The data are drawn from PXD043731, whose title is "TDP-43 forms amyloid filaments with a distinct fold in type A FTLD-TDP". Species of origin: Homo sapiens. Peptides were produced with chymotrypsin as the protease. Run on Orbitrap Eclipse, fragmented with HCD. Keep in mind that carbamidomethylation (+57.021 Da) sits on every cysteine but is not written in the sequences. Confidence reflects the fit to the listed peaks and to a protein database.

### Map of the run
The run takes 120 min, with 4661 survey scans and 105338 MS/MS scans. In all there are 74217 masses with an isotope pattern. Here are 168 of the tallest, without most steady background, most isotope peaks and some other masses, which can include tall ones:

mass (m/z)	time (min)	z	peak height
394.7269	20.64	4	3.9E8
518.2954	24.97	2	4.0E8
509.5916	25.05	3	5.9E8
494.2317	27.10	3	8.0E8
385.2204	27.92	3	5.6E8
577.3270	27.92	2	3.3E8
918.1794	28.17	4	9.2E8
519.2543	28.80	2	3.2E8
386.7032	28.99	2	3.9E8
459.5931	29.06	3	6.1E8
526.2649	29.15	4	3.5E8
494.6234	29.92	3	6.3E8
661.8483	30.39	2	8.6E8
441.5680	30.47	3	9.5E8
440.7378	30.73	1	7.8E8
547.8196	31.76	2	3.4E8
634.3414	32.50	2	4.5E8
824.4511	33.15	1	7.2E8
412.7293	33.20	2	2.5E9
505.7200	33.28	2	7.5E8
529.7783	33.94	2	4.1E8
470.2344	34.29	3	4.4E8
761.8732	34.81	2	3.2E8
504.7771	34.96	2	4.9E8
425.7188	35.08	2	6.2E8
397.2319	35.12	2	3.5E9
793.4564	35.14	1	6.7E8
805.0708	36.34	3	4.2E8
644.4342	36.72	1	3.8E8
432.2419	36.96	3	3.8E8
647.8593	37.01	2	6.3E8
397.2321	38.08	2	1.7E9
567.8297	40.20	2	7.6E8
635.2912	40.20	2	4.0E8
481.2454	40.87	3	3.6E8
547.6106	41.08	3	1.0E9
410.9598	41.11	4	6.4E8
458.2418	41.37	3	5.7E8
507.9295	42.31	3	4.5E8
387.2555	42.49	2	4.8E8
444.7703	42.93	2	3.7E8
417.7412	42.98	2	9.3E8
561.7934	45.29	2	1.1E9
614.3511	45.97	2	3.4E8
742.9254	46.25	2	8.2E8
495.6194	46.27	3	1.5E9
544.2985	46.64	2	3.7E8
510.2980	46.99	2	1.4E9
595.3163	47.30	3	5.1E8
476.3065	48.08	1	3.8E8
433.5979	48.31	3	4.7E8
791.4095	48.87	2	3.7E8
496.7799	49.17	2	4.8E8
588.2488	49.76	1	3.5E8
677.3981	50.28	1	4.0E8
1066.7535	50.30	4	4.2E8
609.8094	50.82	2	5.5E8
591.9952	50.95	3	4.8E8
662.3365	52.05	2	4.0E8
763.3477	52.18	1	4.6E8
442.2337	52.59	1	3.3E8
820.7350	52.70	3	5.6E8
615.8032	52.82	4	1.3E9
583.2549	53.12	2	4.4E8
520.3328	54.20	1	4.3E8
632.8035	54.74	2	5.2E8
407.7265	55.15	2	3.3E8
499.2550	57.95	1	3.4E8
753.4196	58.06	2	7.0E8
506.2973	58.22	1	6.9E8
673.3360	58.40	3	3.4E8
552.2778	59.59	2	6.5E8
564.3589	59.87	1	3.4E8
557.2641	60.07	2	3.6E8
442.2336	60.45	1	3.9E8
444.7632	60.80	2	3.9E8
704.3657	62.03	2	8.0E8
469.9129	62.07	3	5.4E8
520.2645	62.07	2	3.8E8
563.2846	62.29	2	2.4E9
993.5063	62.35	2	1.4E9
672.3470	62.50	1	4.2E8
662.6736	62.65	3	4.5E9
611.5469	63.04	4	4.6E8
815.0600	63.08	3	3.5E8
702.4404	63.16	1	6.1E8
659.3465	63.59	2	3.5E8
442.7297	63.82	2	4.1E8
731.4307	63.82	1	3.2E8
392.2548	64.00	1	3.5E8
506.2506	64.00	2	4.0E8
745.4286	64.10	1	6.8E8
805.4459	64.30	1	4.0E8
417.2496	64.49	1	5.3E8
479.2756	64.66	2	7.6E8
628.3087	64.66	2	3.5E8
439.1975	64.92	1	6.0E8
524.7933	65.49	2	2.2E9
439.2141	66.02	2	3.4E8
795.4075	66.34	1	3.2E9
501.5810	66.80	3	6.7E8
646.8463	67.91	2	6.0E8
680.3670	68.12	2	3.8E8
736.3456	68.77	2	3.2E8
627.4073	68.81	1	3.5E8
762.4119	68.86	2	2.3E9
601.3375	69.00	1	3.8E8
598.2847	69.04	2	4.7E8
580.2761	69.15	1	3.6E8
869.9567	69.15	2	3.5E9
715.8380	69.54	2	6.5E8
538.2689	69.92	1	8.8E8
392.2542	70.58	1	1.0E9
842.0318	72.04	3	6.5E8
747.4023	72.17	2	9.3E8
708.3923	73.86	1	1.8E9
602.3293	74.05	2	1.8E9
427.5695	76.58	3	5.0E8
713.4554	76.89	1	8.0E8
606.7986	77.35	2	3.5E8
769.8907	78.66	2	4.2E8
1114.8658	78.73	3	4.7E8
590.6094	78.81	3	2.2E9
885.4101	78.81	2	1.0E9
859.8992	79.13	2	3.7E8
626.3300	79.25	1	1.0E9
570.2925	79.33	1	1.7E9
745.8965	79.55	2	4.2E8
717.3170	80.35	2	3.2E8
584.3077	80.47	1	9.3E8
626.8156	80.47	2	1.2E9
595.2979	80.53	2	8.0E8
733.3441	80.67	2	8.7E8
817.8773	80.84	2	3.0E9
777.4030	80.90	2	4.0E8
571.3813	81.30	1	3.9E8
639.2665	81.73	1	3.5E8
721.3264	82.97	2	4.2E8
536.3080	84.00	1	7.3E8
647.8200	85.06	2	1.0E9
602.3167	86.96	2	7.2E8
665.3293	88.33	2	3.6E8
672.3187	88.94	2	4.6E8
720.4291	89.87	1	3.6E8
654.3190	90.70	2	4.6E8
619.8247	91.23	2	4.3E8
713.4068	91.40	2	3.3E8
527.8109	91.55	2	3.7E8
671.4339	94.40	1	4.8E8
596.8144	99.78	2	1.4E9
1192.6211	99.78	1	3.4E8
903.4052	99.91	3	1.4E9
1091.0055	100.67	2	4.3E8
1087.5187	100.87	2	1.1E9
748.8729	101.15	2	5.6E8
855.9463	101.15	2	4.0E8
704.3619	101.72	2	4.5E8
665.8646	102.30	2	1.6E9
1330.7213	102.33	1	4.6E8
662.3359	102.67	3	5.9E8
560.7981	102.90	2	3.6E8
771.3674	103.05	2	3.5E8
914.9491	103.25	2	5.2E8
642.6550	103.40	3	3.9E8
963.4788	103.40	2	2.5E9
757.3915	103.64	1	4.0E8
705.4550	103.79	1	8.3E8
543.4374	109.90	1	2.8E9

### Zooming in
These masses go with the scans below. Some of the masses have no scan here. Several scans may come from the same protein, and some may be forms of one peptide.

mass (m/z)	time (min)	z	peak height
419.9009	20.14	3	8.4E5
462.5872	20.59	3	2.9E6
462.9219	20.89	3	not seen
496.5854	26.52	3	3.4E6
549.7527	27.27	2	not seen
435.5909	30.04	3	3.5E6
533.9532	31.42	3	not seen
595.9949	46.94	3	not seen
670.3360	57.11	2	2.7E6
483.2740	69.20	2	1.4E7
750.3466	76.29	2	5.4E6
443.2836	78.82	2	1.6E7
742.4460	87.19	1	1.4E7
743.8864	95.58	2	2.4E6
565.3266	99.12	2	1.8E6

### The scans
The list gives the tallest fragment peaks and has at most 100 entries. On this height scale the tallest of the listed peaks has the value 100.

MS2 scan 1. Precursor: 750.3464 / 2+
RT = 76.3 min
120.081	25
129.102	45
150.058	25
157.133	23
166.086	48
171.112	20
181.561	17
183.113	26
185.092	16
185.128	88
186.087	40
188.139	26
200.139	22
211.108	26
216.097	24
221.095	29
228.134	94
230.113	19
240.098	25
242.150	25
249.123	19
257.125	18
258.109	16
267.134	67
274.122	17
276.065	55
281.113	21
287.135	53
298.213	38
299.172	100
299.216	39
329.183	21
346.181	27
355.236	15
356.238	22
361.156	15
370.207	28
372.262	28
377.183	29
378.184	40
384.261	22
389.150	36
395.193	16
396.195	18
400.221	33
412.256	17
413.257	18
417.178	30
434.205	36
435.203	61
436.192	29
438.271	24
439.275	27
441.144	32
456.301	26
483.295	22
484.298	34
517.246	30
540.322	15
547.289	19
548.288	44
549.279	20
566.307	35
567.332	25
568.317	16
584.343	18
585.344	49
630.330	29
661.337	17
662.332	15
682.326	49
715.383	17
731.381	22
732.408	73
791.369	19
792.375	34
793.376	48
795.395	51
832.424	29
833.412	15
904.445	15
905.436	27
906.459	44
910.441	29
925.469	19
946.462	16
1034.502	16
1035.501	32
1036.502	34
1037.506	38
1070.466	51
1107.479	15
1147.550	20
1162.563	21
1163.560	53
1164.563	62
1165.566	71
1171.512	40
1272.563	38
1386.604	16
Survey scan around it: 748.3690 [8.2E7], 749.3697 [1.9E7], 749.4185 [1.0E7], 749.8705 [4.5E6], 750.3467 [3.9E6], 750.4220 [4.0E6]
Marked peaks: 120.081 is imm. F, 166.086 is y1, 200.139 is a2, 211.108 is b2-NH3, 228.134 is b2, 281.113 is y2, 329.183 is b3, 441.144 is y3, 682.326 is y5, 910.441 is y7, 946.462 is b8, 1070.466 is y8, 1171.512 is y9, 1272.563 is y10, 1386.604 is y11
Top hit: INTTCDLKICDF
How sure: low, 60%
Other candidates: LNTTCDLKICDF - very low, 35%
The I/L forms fit the peaks equally well.

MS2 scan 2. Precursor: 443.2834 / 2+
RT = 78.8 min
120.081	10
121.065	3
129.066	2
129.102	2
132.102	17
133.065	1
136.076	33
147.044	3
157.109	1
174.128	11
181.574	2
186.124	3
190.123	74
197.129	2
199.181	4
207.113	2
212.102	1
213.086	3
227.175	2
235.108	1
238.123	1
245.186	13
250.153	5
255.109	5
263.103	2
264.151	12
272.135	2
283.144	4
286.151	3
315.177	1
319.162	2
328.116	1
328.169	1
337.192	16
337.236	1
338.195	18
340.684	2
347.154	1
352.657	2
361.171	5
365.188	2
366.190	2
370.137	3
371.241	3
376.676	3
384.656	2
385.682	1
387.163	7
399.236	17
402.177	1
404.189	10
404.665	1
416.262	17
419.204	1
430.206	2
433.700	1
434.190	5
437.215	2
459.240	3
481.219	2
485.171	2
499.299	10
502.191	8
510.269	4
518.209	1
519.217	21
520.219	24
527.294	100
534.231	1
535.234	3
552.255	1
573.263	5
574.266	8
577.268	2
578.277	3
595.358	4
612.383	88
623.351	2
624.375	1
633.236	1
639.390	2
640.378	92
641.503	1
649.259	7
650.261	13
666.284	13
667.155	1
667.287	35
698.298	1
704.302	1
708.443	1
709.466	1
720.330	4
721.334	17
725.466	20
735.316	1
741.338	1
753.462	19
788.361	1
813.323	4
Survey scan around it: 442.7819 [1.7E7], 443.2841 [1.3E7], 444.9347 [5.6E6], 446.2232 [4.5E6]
Marked peaks: 132.102 is y1, 227.175 is y2-H2O, 245.186 is y2, 264.151 is b4^2+, 286.151 is b2, 371.241 is a3, 399.236 is b3, 499.299 is a4, 510.269 is b4-NH3, 527.294 is b4, 612.383 is a5, 623.351 is b5-NH3, 640.378 is b5, 725.466 is a6, 753.462 is b6
Top hit: REIQILL selected as M+1
How sure: very low, 25%
Other candidates: REIQLLL selected as M+1 - very low, 25%; RELQLIL selected as M+1 - very low, 25%; RELQILL selected as M+1 - very low, 25%
The I/L forms fit the peaks equally well.

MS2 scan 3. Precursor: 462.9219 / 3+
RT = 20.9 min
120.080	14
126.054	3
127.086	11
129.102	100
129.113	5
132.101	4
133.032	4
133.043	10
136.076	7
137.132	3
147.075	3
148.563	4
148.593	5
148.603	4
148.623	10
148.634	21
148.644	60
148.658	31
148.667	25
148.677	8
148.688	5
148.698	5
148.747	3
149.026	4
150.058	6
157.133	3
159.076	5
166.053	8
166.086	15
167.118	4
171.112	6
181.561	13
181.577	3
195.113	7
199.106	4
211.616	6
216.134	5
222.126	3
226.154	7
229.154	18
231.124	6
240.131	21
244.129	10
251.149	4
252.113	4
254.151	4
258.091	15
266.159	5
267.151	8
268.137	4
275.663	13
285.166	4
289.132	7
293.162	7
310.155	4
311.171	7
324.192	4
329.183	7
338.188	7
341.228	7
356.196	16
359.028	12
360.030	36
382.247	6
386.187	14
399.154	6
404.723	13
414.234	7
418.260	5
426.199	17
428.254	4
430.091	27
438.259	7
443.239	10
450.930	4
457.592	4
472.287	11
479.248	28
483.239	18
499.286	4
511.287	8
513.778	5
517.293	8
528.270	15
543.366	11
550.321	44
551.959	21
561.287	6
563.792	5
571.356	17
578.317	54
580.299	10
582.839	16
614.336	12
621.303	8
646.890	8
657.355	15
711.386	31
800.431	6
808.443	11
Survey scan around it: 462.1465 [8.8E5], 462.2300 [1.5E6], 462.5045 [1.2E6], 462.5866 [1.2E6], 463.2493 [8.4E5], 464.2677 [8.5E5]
Marked peaks: 129.113 is imm. R, 132.101 is y1, 133.043 is imm. C(cam), 211.616 is b3^2+, 229.154 is y2, 231.124 is b4-H2O^2+, 240.131 is b4^2+, 254.151 is internal-GVP, 268.137 is b2-NH3, 285.166 is b2, 329.183 is b6-H2O^2+, 338.188 is b6^2+, 356.196 is y6^2+, 386.187 is internal-PCK, 404.723 is y7^2+, 479.248 is b4, 483.239 is internal-PPCK, 550.321 is a5, 561.287 is b5-NH3, 578.317 is b5, 614.336 is y5, 657.355 is b6-H2O, 711.386 is y6, 808.443 is y7
Top hit: QRHGVPPPCKPL selected as M+1
How sure: very high, 99%

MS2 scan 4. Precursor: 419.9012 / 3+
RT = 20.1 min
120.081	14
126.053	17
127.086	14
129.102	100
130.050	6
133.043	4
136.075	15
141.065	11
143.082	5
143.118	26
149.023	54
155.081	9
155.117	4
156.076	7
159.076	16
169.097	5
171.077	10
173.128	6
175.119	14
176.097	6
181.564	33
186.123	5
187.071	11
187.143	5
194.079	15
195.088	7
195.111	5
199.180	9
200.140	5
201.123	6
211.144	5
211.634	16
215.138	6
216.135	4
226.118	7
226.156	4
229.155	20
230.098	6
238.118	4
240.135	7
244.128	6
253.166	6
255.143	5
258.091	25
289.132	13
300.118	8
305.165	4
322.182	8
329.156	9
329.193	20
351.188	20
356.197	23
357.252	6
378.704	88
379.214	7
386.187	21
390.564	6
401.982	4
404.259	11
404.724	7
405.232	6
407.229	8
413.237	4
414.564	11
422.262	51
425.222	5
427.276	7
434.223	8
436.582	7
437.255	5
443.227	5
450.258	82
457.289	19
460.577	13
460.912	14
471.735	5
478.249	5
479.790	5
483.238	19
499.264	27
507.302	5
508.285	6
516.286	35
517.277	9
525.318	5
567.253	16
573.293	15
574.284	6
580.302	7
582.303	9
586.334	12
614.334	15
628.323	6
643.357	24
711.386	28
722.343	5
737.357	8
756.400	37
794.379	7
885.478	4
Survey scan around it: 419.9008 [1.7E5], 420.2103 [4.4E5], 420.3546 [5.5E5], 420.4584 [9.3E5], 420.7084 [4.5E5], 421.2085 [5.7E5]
Marked peaks: 133.043 is imm. C(cam), 176.097 is b3^2+, 211.144 is y2-H2O, 229.155 is y2, 322.182 is y9^3+, 351.188 is b3, 356.197 is y6^2+, 357.252 is y3, 404.724 is y7^2+, 422.262 is a4, 450.258 is b4, 517.277 is y4, 614.334 is y5, 711.386 is y6
Top hit: RHGVPPPCKPL
How sure: very high, 99%

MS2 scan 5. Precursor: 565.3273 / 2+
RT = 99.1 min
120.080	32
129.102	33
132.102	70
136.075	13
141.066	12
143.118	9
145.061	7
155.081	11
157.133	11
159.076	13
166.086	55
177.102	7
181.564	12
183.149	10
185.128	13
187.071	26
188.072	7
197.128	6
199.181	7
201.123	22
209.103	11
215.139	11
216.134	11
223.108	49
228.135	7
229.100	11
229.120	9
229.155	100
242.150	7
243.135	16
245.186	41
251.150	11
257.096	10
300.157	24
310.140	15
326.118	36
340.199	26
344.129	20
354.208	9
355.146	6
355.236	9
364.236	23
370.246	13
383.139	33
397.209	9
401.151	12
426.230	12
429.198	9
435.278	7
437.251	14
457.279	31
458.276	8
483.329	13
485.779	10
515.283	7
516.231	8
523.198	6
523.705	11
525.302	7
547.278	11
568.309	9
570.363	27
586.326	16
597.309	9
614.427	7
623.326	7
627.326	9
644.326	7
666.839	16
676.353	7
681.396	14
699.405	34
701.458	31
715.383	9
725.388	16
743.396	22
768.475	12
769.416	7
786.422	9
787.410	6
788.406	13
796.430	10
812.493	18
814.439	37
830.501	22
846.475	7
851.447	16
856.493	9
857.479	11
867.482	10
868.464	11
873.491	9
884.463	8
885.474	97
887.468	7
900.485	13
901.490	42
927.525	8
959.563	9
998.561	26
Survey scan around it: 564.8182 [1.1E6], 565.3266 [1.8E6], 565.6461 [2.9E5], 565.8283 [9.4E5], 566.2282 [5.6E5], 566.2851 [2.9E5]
Marked peaks: 132.102 is y1, 159.076 is a2, 187.071 is b2, 242.150 is internal-VAA, 245.186 is y2, 300.157 is b3, 355.236 is internal-VAAL, 370.246 is internal-KVAA, 429.198 is b4, 516.231 is b5, 614.427 is y6, 644.326 is b6, 701.458 is y7, 725.388 is b7-H2O, 743.396 is b7, 796.430 is b8-H2O, 812.493 is y8-H2O, 814.439 is b8, 830.501 is y8, 857.479 is a9, 885.474 is b9, 998.561 is b10
Top hit: ADLESKVAALL
How sure: very high, 99%

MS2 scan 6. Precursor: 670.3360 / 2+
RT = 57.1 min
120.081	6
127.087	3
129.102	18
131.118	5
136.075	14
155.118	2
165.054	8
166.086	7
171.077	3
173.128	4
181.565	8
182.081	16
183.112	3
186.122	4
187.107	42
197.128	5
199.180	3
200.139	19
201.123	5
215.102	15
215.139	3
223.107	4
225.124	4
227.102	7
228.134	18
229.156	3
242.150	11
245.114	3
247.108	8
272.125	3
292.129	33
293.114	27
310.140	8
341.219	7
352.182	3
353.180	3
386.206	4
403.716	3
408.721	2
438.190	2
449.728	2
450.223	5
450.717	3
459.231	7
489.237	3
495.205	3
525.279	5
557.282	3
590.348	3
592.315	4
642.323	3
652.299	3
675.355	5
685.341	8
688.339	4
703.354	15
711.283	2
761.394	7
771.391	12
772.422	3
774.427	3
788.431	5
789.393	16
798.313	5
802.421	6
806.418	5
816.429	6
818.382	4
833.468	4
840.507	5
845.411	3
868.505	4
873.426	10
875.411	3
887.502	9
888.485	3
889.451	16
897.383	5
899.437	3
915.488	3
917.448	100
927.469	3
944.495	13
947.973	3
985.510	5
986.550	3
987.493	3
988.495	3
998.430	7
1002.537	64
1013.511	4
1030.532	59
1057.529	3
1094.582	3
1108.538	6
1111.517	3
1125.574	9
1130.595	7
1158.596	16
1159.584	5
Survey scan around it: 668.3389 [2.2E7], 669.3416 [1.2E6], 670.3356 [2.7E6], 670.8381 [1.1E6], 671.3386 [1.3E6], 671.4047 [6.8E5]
Marked peaks: 136.075 is imm. Y, 182.081 is y1, 187.107 is a2, 215.102 is b2, 242.150 is internal-QL, 272.125 is b3, 292.129 is y2-H2O, 293.114 is y2-NH3, 310.140 is y2, 450.223 is b8-H2O^2+, 450.717 is b8-NH3^2+, 459.231 is b8^2+, 525.279 is b5, 688.339 is b6, 761.394 is a7, 771.391 is b7-H2O, 789.393 is b7, 889.451 is a8, 899.437 is b8-H2O, 917.448 is b8, 1002.537 is a9, 1013.511 is b9-NH3, 1030.532 is b9, 1108.538 is y9-NH3, 1125.574 is y9, 1130.595 is a10, 1158.596 is b10
Top hit: DVGPRYTQLQY
How sure: very high, 99%

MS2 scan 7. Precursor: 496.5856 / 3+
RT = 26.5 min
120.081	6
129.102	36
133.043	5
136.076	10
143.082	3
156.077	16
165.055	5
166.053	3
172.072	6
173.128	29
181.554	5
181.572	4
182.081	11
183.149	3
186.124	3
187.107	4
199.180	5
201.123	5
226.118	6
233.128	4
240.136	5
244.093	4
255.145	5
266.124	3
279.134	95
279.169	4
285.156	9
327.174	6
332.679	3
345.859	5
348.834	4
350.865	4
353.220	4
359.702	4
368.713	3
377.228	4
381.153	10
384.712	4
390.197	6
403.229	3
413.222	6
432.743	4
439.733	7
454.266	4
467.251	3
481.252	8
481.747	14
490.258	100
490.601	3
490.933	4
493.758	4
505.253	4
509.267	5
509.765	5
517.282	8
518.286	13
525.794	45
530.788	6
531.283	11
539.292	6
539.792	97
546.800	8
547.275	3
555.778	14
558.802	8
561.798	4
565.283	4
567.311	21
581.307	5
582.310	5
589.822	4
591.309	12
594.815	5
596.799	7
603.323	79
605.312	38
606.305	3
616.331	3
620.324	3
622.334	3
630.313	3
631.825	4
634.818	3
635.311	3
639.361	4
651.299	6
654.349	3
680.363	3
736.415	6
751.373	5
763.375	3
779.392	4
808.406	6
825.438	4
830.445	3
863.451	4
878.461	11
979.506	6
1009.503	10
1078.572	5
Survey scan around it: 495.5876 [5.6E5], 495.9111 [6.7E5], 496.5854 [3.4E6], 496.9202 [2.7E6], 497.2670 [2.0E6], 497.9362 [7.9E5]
Marked peaks: 136.076 is imm. Y, 173.128 is a2, 182.081 is y1, 201.123 is b2, 244.093 is internal-QD, 266.124 is internal-HQ, 279.134 is y2, 368.713 is b6^2+, 381.153 is internal-HQD, 432.743 is b7^2+, 481.252 is b8-H2O^2+, 481.747 is b8-NH3^2+, 490.258 is b8^2+, 530.788 is b9-H2O^2+, 531.283 is b9-NH3^2+, 539.792 is b9^2+, 596.799 is b10-NH3^2+, 605.312 is b10^2+, 635.311 is y10-H2O^2+, 736.415 is b6, 979.506 is b8, 1078.572 is b9
Top hit: SLKNRHQDVMPY
How sure: very high, 99%

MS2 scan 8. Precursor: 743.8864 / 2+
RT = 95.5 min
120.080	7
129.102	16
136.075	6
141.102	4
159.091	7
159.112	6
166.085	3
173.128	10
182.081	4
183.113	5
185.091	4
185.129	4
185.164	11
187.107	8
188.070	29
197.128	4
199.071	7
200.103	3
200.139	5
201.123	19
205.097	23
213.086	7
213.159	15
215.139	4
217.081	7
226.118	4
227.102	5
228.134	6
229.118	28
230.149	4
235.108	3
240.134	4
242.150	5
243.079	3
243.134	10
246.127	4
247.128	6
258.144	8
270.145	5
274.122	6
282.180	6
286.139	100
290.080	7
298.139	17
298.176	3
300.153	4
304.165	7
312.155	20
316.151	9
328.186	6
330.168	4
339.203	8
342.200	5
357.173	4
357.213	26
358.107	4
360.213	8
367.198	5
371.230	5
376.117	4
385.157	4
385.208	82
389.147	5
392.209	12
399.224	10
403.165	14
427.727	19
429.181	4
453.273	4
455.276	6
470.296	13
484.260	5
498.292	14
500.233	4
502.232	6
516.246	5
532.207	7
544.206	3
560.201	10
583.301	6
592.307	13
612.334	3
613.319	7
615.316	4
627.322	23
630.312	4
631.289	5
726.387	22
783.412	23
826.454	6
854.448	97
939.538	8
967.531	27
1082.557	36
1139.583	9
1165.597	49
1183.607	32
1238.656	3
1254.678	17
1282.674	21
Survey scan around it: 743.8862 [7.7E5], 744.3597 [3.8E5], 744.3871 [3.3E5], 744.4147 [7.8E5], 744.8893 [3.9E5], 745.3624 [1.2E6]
Marked peaks: 159.091 is imm. W, 205.097 is y1, 228.134 is internal-VGA, 242.150 is internal-GAL, 286.139 is internal-LGD, 298.139 is internal-DTV-H2O, 300.153 is internal-ALD, 304.165 is y2, 312.155 is internal-LDT-H2O, 316.151 is internal-DTV, 330.168 is internal-LDT, 385.208 is internal-LGDV, 392.209 is b8^2+, 427.727 is b9^2+, 455.276 is b4, 502.232 is y4-H2O, 583.301 is b12-H2O^2+, 592.307 is b12^2+, 615.316 is y5-H2O, 627.322 is b6, 726.387 is b7, 783.412 is b8, 826.454 is a9, 854.448 is b9, 939.538 is a10, 967.531 is b10, 1082.557 is b11, 1165.597 is b12-H2O, 1183.607 is b12, 1254.678 is a13, 1282.674 is b13
Top hit: RGQLGDVGALDTVW
How sure: very high, 99%

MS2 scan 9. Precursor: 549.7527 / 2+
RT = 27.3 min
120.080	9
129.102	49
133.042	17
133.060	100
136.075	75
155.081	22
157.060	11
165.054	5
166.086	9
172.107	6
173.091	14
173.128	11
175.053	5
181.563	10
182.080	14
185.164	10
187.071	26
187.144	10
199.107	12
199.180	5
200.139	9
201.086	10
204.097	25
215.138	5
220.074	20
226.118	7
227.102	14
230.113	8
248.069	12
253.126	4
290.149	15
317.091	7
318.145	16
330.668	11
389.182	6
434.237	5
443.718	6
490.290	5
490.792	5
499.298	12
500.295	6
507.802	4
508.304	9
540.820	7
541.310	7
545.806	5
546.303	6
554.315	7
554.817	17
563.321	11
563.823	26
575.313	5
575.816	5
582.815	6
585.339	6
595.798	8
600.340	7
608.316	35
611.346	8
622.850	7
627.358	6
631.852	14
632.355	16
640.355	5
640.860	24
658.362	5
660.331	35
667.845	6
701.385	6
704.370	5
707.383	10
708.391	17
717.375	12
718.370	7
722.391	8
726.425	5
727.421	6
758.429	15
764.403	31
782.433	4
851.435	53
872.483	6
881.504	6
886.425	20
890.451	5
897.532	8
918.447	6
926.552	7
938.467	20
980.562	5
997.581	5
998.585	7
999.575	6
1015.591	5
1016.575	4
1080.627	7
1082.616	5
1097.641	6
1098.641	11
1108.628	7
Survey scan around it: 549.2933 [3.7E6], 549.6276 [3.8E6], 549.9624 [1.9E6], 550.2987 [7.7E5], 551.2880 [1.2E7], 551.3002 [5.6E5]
Marked peaks: 120.080 is imm. F, 133.042 is a1, 166.086 is y1, 220.074 is a2, 248.069 is b2, 317.091 is b3-H2O, 608.316 is y6, 707.383 is y7, 764.403 is y8, 851.435 is y9, 938.467 is y10
Top hit: CSSGVGRTGAF
How sure: very high, 99%

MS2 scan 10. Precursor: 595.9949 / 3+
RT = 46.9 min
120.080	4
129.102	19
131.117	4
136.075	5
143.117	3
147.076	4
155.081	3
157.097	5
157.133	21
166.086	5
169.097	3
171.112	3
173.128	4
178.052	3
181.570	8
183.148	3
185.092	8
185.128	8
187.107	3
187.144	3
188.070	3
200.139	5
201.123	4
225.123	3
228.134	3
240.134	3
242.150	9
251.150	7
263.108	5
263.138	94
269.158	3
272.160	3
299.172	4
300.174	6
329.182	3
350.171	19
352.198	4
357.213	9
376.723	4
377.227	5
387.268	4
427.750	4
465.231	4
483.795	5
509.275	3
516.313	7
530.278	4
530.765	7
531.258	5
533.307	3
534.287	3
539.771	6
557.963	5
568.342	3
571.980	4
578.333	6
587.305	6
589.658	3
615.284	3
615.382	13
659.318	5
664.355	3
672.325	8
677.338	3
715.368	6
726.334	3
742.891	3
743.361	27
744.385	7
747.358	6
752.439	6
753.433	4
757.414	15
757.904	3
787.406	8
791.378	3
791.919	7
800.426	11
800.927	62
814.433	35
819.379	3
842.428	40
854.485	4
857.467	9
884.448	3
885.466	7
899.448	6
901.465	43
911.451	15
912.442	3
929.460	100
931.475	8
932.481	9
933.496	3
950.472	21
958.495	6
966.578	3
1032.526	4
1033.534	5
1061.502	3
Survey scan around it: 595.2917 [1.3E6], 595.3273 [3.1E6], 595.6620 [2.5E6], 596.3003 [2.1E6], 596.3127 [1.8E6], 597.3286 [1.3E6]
Marked peaks: 157.133 is a2, 185.128 is b2, 272.160 is b3, 299.172 is b6-NH3^2+, 376.723 is y6^2+, 377.227 is y6^2+ M+1, 387.268 is y3, 516.313 is y4, 615.382 is y5, 752.439 is y6, 791.919 is y14-NH3^2+, 800.426 is y14^2+, 800.927 is y14^2+ M+1, 931.475 is b9, 932.481 is b9 M+1, 1032.526 is b10, 1033.534 is b10 M+1
Top hit: ALSSVRSTETHVERVL selected as M+2
How sure: high, 90%

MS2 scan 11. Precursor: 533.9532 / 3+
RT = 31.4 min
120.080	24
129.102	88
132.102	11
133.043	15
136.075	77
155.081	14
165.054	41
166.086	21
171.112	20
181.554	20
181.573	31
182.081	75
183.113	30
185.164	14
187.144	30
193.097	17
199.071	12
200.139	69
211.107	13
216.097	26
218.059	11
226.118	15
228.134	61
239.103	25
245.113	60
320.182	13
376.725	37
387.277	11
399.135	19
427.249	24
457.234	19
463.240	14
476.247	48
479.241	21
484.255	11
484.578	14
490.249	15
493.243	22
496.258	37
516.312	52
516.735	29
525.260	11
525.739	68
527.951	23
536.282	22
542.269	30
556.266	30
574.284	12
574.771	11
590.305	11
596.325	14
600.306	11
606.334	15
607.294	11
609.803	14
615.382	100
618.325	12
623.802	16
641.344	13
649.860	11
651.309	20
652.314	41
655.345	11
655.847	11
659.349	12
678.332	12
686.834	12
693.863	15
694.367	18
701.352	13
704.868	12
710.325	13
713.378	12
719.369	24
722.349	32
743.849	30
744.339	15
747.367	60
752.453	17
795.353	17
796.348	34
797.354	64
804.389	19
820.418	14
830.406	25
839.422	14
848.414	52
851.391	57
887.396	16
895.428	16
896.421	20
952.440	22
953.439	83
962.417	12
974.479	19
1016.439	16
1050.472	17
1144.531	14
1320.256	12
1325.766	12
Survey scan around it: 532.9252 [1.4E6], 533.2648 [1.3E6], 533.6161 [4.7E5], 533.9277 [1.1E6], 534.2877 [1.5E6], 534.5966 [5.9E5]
Marked peaks: 132.102 is y1, 376.725 is y6^2+, 387.277 is y3, 427.249 is y7^2+, 493.243 is b9^2+, 516.312 is y4, 527.951 is precursor-H2O^3+, 600.306 is b6-H2O, 607.294 is b11^2+, 615.382 is y5, 618.325 is b6, 655.345 is y11-NH3^2+, 655.847 is y11-NH3^2+ M+1, 704.868 is y12-NH3^2+, 719.369 is a7, 747.367 is b7, 752.453 is y6, 820.418 is a8, 830.406 is b8-H2O, 848.414 is b8
Top hit: SSVRSTETHVERVL
How sure: very high, 99%

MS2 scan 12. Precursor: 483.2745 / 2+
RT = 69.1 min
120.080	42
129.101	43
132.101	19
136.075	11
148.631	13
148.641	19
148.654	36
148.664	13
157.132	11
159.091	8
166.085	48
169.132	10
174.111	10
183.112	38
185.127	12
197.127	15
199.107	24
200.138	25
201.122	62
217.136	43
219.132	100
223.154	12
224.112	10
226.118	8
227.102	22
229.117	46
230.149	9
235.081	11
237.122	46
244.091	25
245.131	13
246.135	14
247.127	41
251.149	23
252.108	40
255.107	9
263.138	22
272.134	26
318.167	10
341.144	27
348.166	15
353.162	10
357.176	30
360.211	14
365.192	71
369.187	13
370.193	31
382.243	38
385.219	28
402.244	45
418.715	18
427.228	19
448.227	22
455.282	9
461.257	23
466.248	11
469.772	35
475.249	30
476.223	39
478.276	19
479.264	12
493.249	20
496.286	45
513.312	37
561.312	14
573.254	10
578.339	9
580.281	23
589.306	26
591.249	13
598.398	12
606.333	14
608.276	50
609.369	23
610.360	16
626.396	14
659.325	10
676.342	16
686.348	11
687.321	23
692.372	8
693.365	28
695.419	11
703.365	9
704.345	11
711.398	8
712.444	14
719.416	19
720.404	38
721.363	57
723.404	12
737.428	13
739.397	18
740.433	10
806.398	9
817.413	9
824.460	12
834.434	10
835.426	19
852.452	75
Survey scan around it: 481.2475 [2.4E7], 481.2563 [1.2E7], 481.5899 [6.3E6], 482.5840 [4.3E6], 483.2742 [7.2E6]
Marked peaks: 132.101 is y1, 201.122 is a2, 229.117 is b2, 357.176 is b3, 365.192 is internal-LNH, 382.243 is y3, 478.276 is y4-H2O, 479.264 is y4-NH3, 493.249 is internal-QLNH, 496.286 is y4, 609.369 is y5, 693.365 is a6, 720.404 is y6-NH3, 721.363 is b6, 737.428 is y6, 817.413 is b7-NH3, 835.426 is y7-NH3, 852.452 is y7
Top hit: LDQLNHIL
How sure: very high, 99%

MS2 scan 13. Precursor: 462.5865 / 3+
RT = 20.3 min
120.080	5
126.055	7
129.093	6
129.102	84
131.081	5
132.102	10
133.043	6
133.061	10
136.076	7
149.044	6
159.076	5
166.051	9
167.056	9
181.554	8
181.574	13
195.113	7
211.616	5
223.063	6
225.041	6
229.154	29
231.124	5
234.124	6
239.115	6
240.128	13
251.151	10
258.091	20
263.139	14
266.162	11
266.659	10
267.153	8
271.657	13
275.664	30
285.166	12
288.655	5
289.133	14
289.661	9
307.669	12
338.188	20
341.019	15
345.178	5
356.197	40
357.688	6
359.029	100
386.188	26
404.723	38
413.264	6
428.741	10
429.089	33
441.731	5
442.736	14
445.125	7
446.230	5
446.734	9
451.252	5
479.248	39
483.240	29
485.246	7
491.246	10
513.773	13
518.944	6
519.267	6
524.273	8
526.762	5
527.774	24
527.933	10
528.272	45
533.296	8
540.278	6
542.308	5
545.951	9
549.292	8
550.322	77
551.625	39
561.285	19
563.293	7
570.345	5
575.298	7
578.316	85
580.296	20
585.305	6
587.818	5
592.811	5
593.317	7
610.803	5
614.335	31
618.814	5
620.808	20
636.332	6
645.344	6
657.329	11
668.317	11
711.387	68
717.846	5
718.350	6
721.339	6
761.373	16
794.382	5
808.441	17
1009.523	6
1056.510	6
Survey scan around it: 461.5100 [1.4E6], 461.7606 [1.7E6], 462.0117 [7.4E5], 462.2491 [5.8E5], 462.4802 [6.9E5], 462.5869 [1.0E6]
Against scan 4, this peptide measures about 128.06 Da heavier. Shared peaks include scan 4's y2, y5, y6, y6^2+ and y7^2+. Shifted by that mass, divided by the ion's charge: scan 4's b3 to 479.248 (b4 here), b3^2+ to 240.128 (b4^2+ here), b4 to 578.316 (b5 here).
Marked peaks: 132.102 is y1, 133.043 is imm. C(cam), 211.616 is b3^2+, 229.154 is y2, 231.124 is b4-H2O^2+, 240.128 is b4^2+, 267.153 is b2-H2O, 285.166 is b2, 289.661 is b5^2+, 307.669 is y5^2+, 338.188 is b6^2+, 356.197 is y6^2+, 386.188 is internal-PCK, 404.723 is y7^2+, 451.252 is a4, 479.248 is b4, 483.240 is internal-PPCK, 550.322 is a5, 561.285 is b5-NH3, 578.316 is b5, 580.296 is internal-PPPCK, 614.335 is y5, 711.387 is y6, 808.441 is y7
Top hit: QRHGVPPPCKPL
How sure: very high, 99%

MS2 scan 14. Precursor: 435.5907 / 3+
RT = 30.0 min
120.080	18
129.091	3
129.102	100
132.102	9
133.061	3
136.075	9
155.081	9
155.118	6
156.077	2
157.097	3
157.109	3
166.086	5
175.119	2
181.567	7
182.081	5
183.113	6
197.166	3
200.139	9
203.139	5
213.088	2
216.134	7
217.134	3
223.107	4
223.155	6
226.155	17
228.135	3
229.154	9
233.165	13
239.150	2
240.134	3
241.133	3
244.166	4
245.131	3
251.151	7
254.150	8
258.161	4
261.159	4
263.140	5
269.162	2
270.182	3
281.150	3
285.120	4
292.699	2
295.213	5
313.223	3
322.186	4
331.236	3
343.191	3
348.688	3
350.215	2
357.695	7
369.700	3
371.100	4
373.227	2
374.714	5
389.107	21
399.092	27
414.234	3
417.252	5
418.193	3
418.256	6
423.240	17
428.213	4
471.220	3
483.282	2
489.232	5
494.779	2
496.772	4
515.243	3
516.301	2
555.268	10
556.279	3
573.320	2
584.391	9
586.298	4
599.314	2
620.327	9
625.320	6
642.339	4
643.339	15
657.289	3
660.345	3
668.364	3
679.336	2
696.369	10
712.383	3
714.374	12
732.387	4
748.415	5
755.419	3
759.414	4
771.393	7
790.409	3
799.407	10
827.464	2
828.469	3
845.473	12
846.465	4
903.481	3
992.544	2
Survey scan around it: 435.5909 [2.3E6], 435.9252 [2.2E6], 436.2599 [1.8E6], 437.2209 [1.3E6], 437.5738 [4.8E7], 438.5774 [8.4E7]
Marked peaks: 120.080 is imm. F, 132.102 is y1, 183.113 is b2-NH3, 200.139 is b2, 203.139 is y2, 295.213 is b3-H2O, 313.223 is b3, 331.236 is y3, 374.714 is y7^2+, 414.234 is y8-H2O^2+, 423.240 is y8^2+, 496.772 is y9^2+, 620.327 is y6, 748.415 is y7, 827.464 is y8-H2O, 845.473 is y8, 992.544 is y9
Top hit: AKLFPKSDSKAL
How sure: very high, 99%

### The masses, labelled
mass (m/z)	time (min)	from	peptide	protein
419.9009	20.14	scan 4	RHGVPPPCKPL	PTPN23
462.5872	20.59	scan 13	QRHGVPPPCKPL	PTPN23
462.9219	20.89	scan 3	QRHGVPPPCKPL selected as M+1	PTPN23
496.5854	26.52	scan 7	SLKNRHQDVMPY	PTPN23
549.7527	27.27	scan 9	CSSGVGRTGAF	PTPN23
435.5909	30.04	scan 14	AKLFPKSDSKAL	MAPK3
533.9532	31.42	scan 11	SSVRSTETHVERVL	PTPN23
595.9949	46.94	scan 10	ALSSVRSTETHVERVL selected as M+2	PTPN23
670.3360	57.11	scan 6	DVGPRYTQLQY	MAPK3
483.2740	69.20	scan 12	LDQLNHIL	MAPK3 (or a close relative)
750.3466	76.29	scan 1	INTTCDLKICDF (I or L uncertain)	MAPK3 (or a close relative)
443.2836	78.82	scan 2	REIQILL selected as M+1 (I or L uncertain)	MAPK3 (or a close relative)
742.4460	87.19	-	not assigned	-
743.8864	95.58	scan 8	RGQLGDVGALDTVW	PTPN23
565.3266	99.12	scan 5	ADLESKVAALL	PTPN23

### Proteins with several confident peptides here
- Scans 1, 2, 6, 12 and 14: 5 peptides of Mitogen-activated protein kinase 3 (MAPK3, P27361). These scans cover residues 37-47, 87-93, 174-185, 251-258 and 293-304 of its 379 residues. 3 of the peptides could also come from a close relative.
- Scans 3, 4, 5, 7, 8, 9, 10, 11 and 13: 8 peptides of Tyrosine-protein phosphatase non-receptor type 23 (PTPN23, Q9H3S7). These scans cover residues 680-690, 1182-1195, 1218-1229, 1319-1334, 1392-1402 and 1458-1469 of its 1636 residues.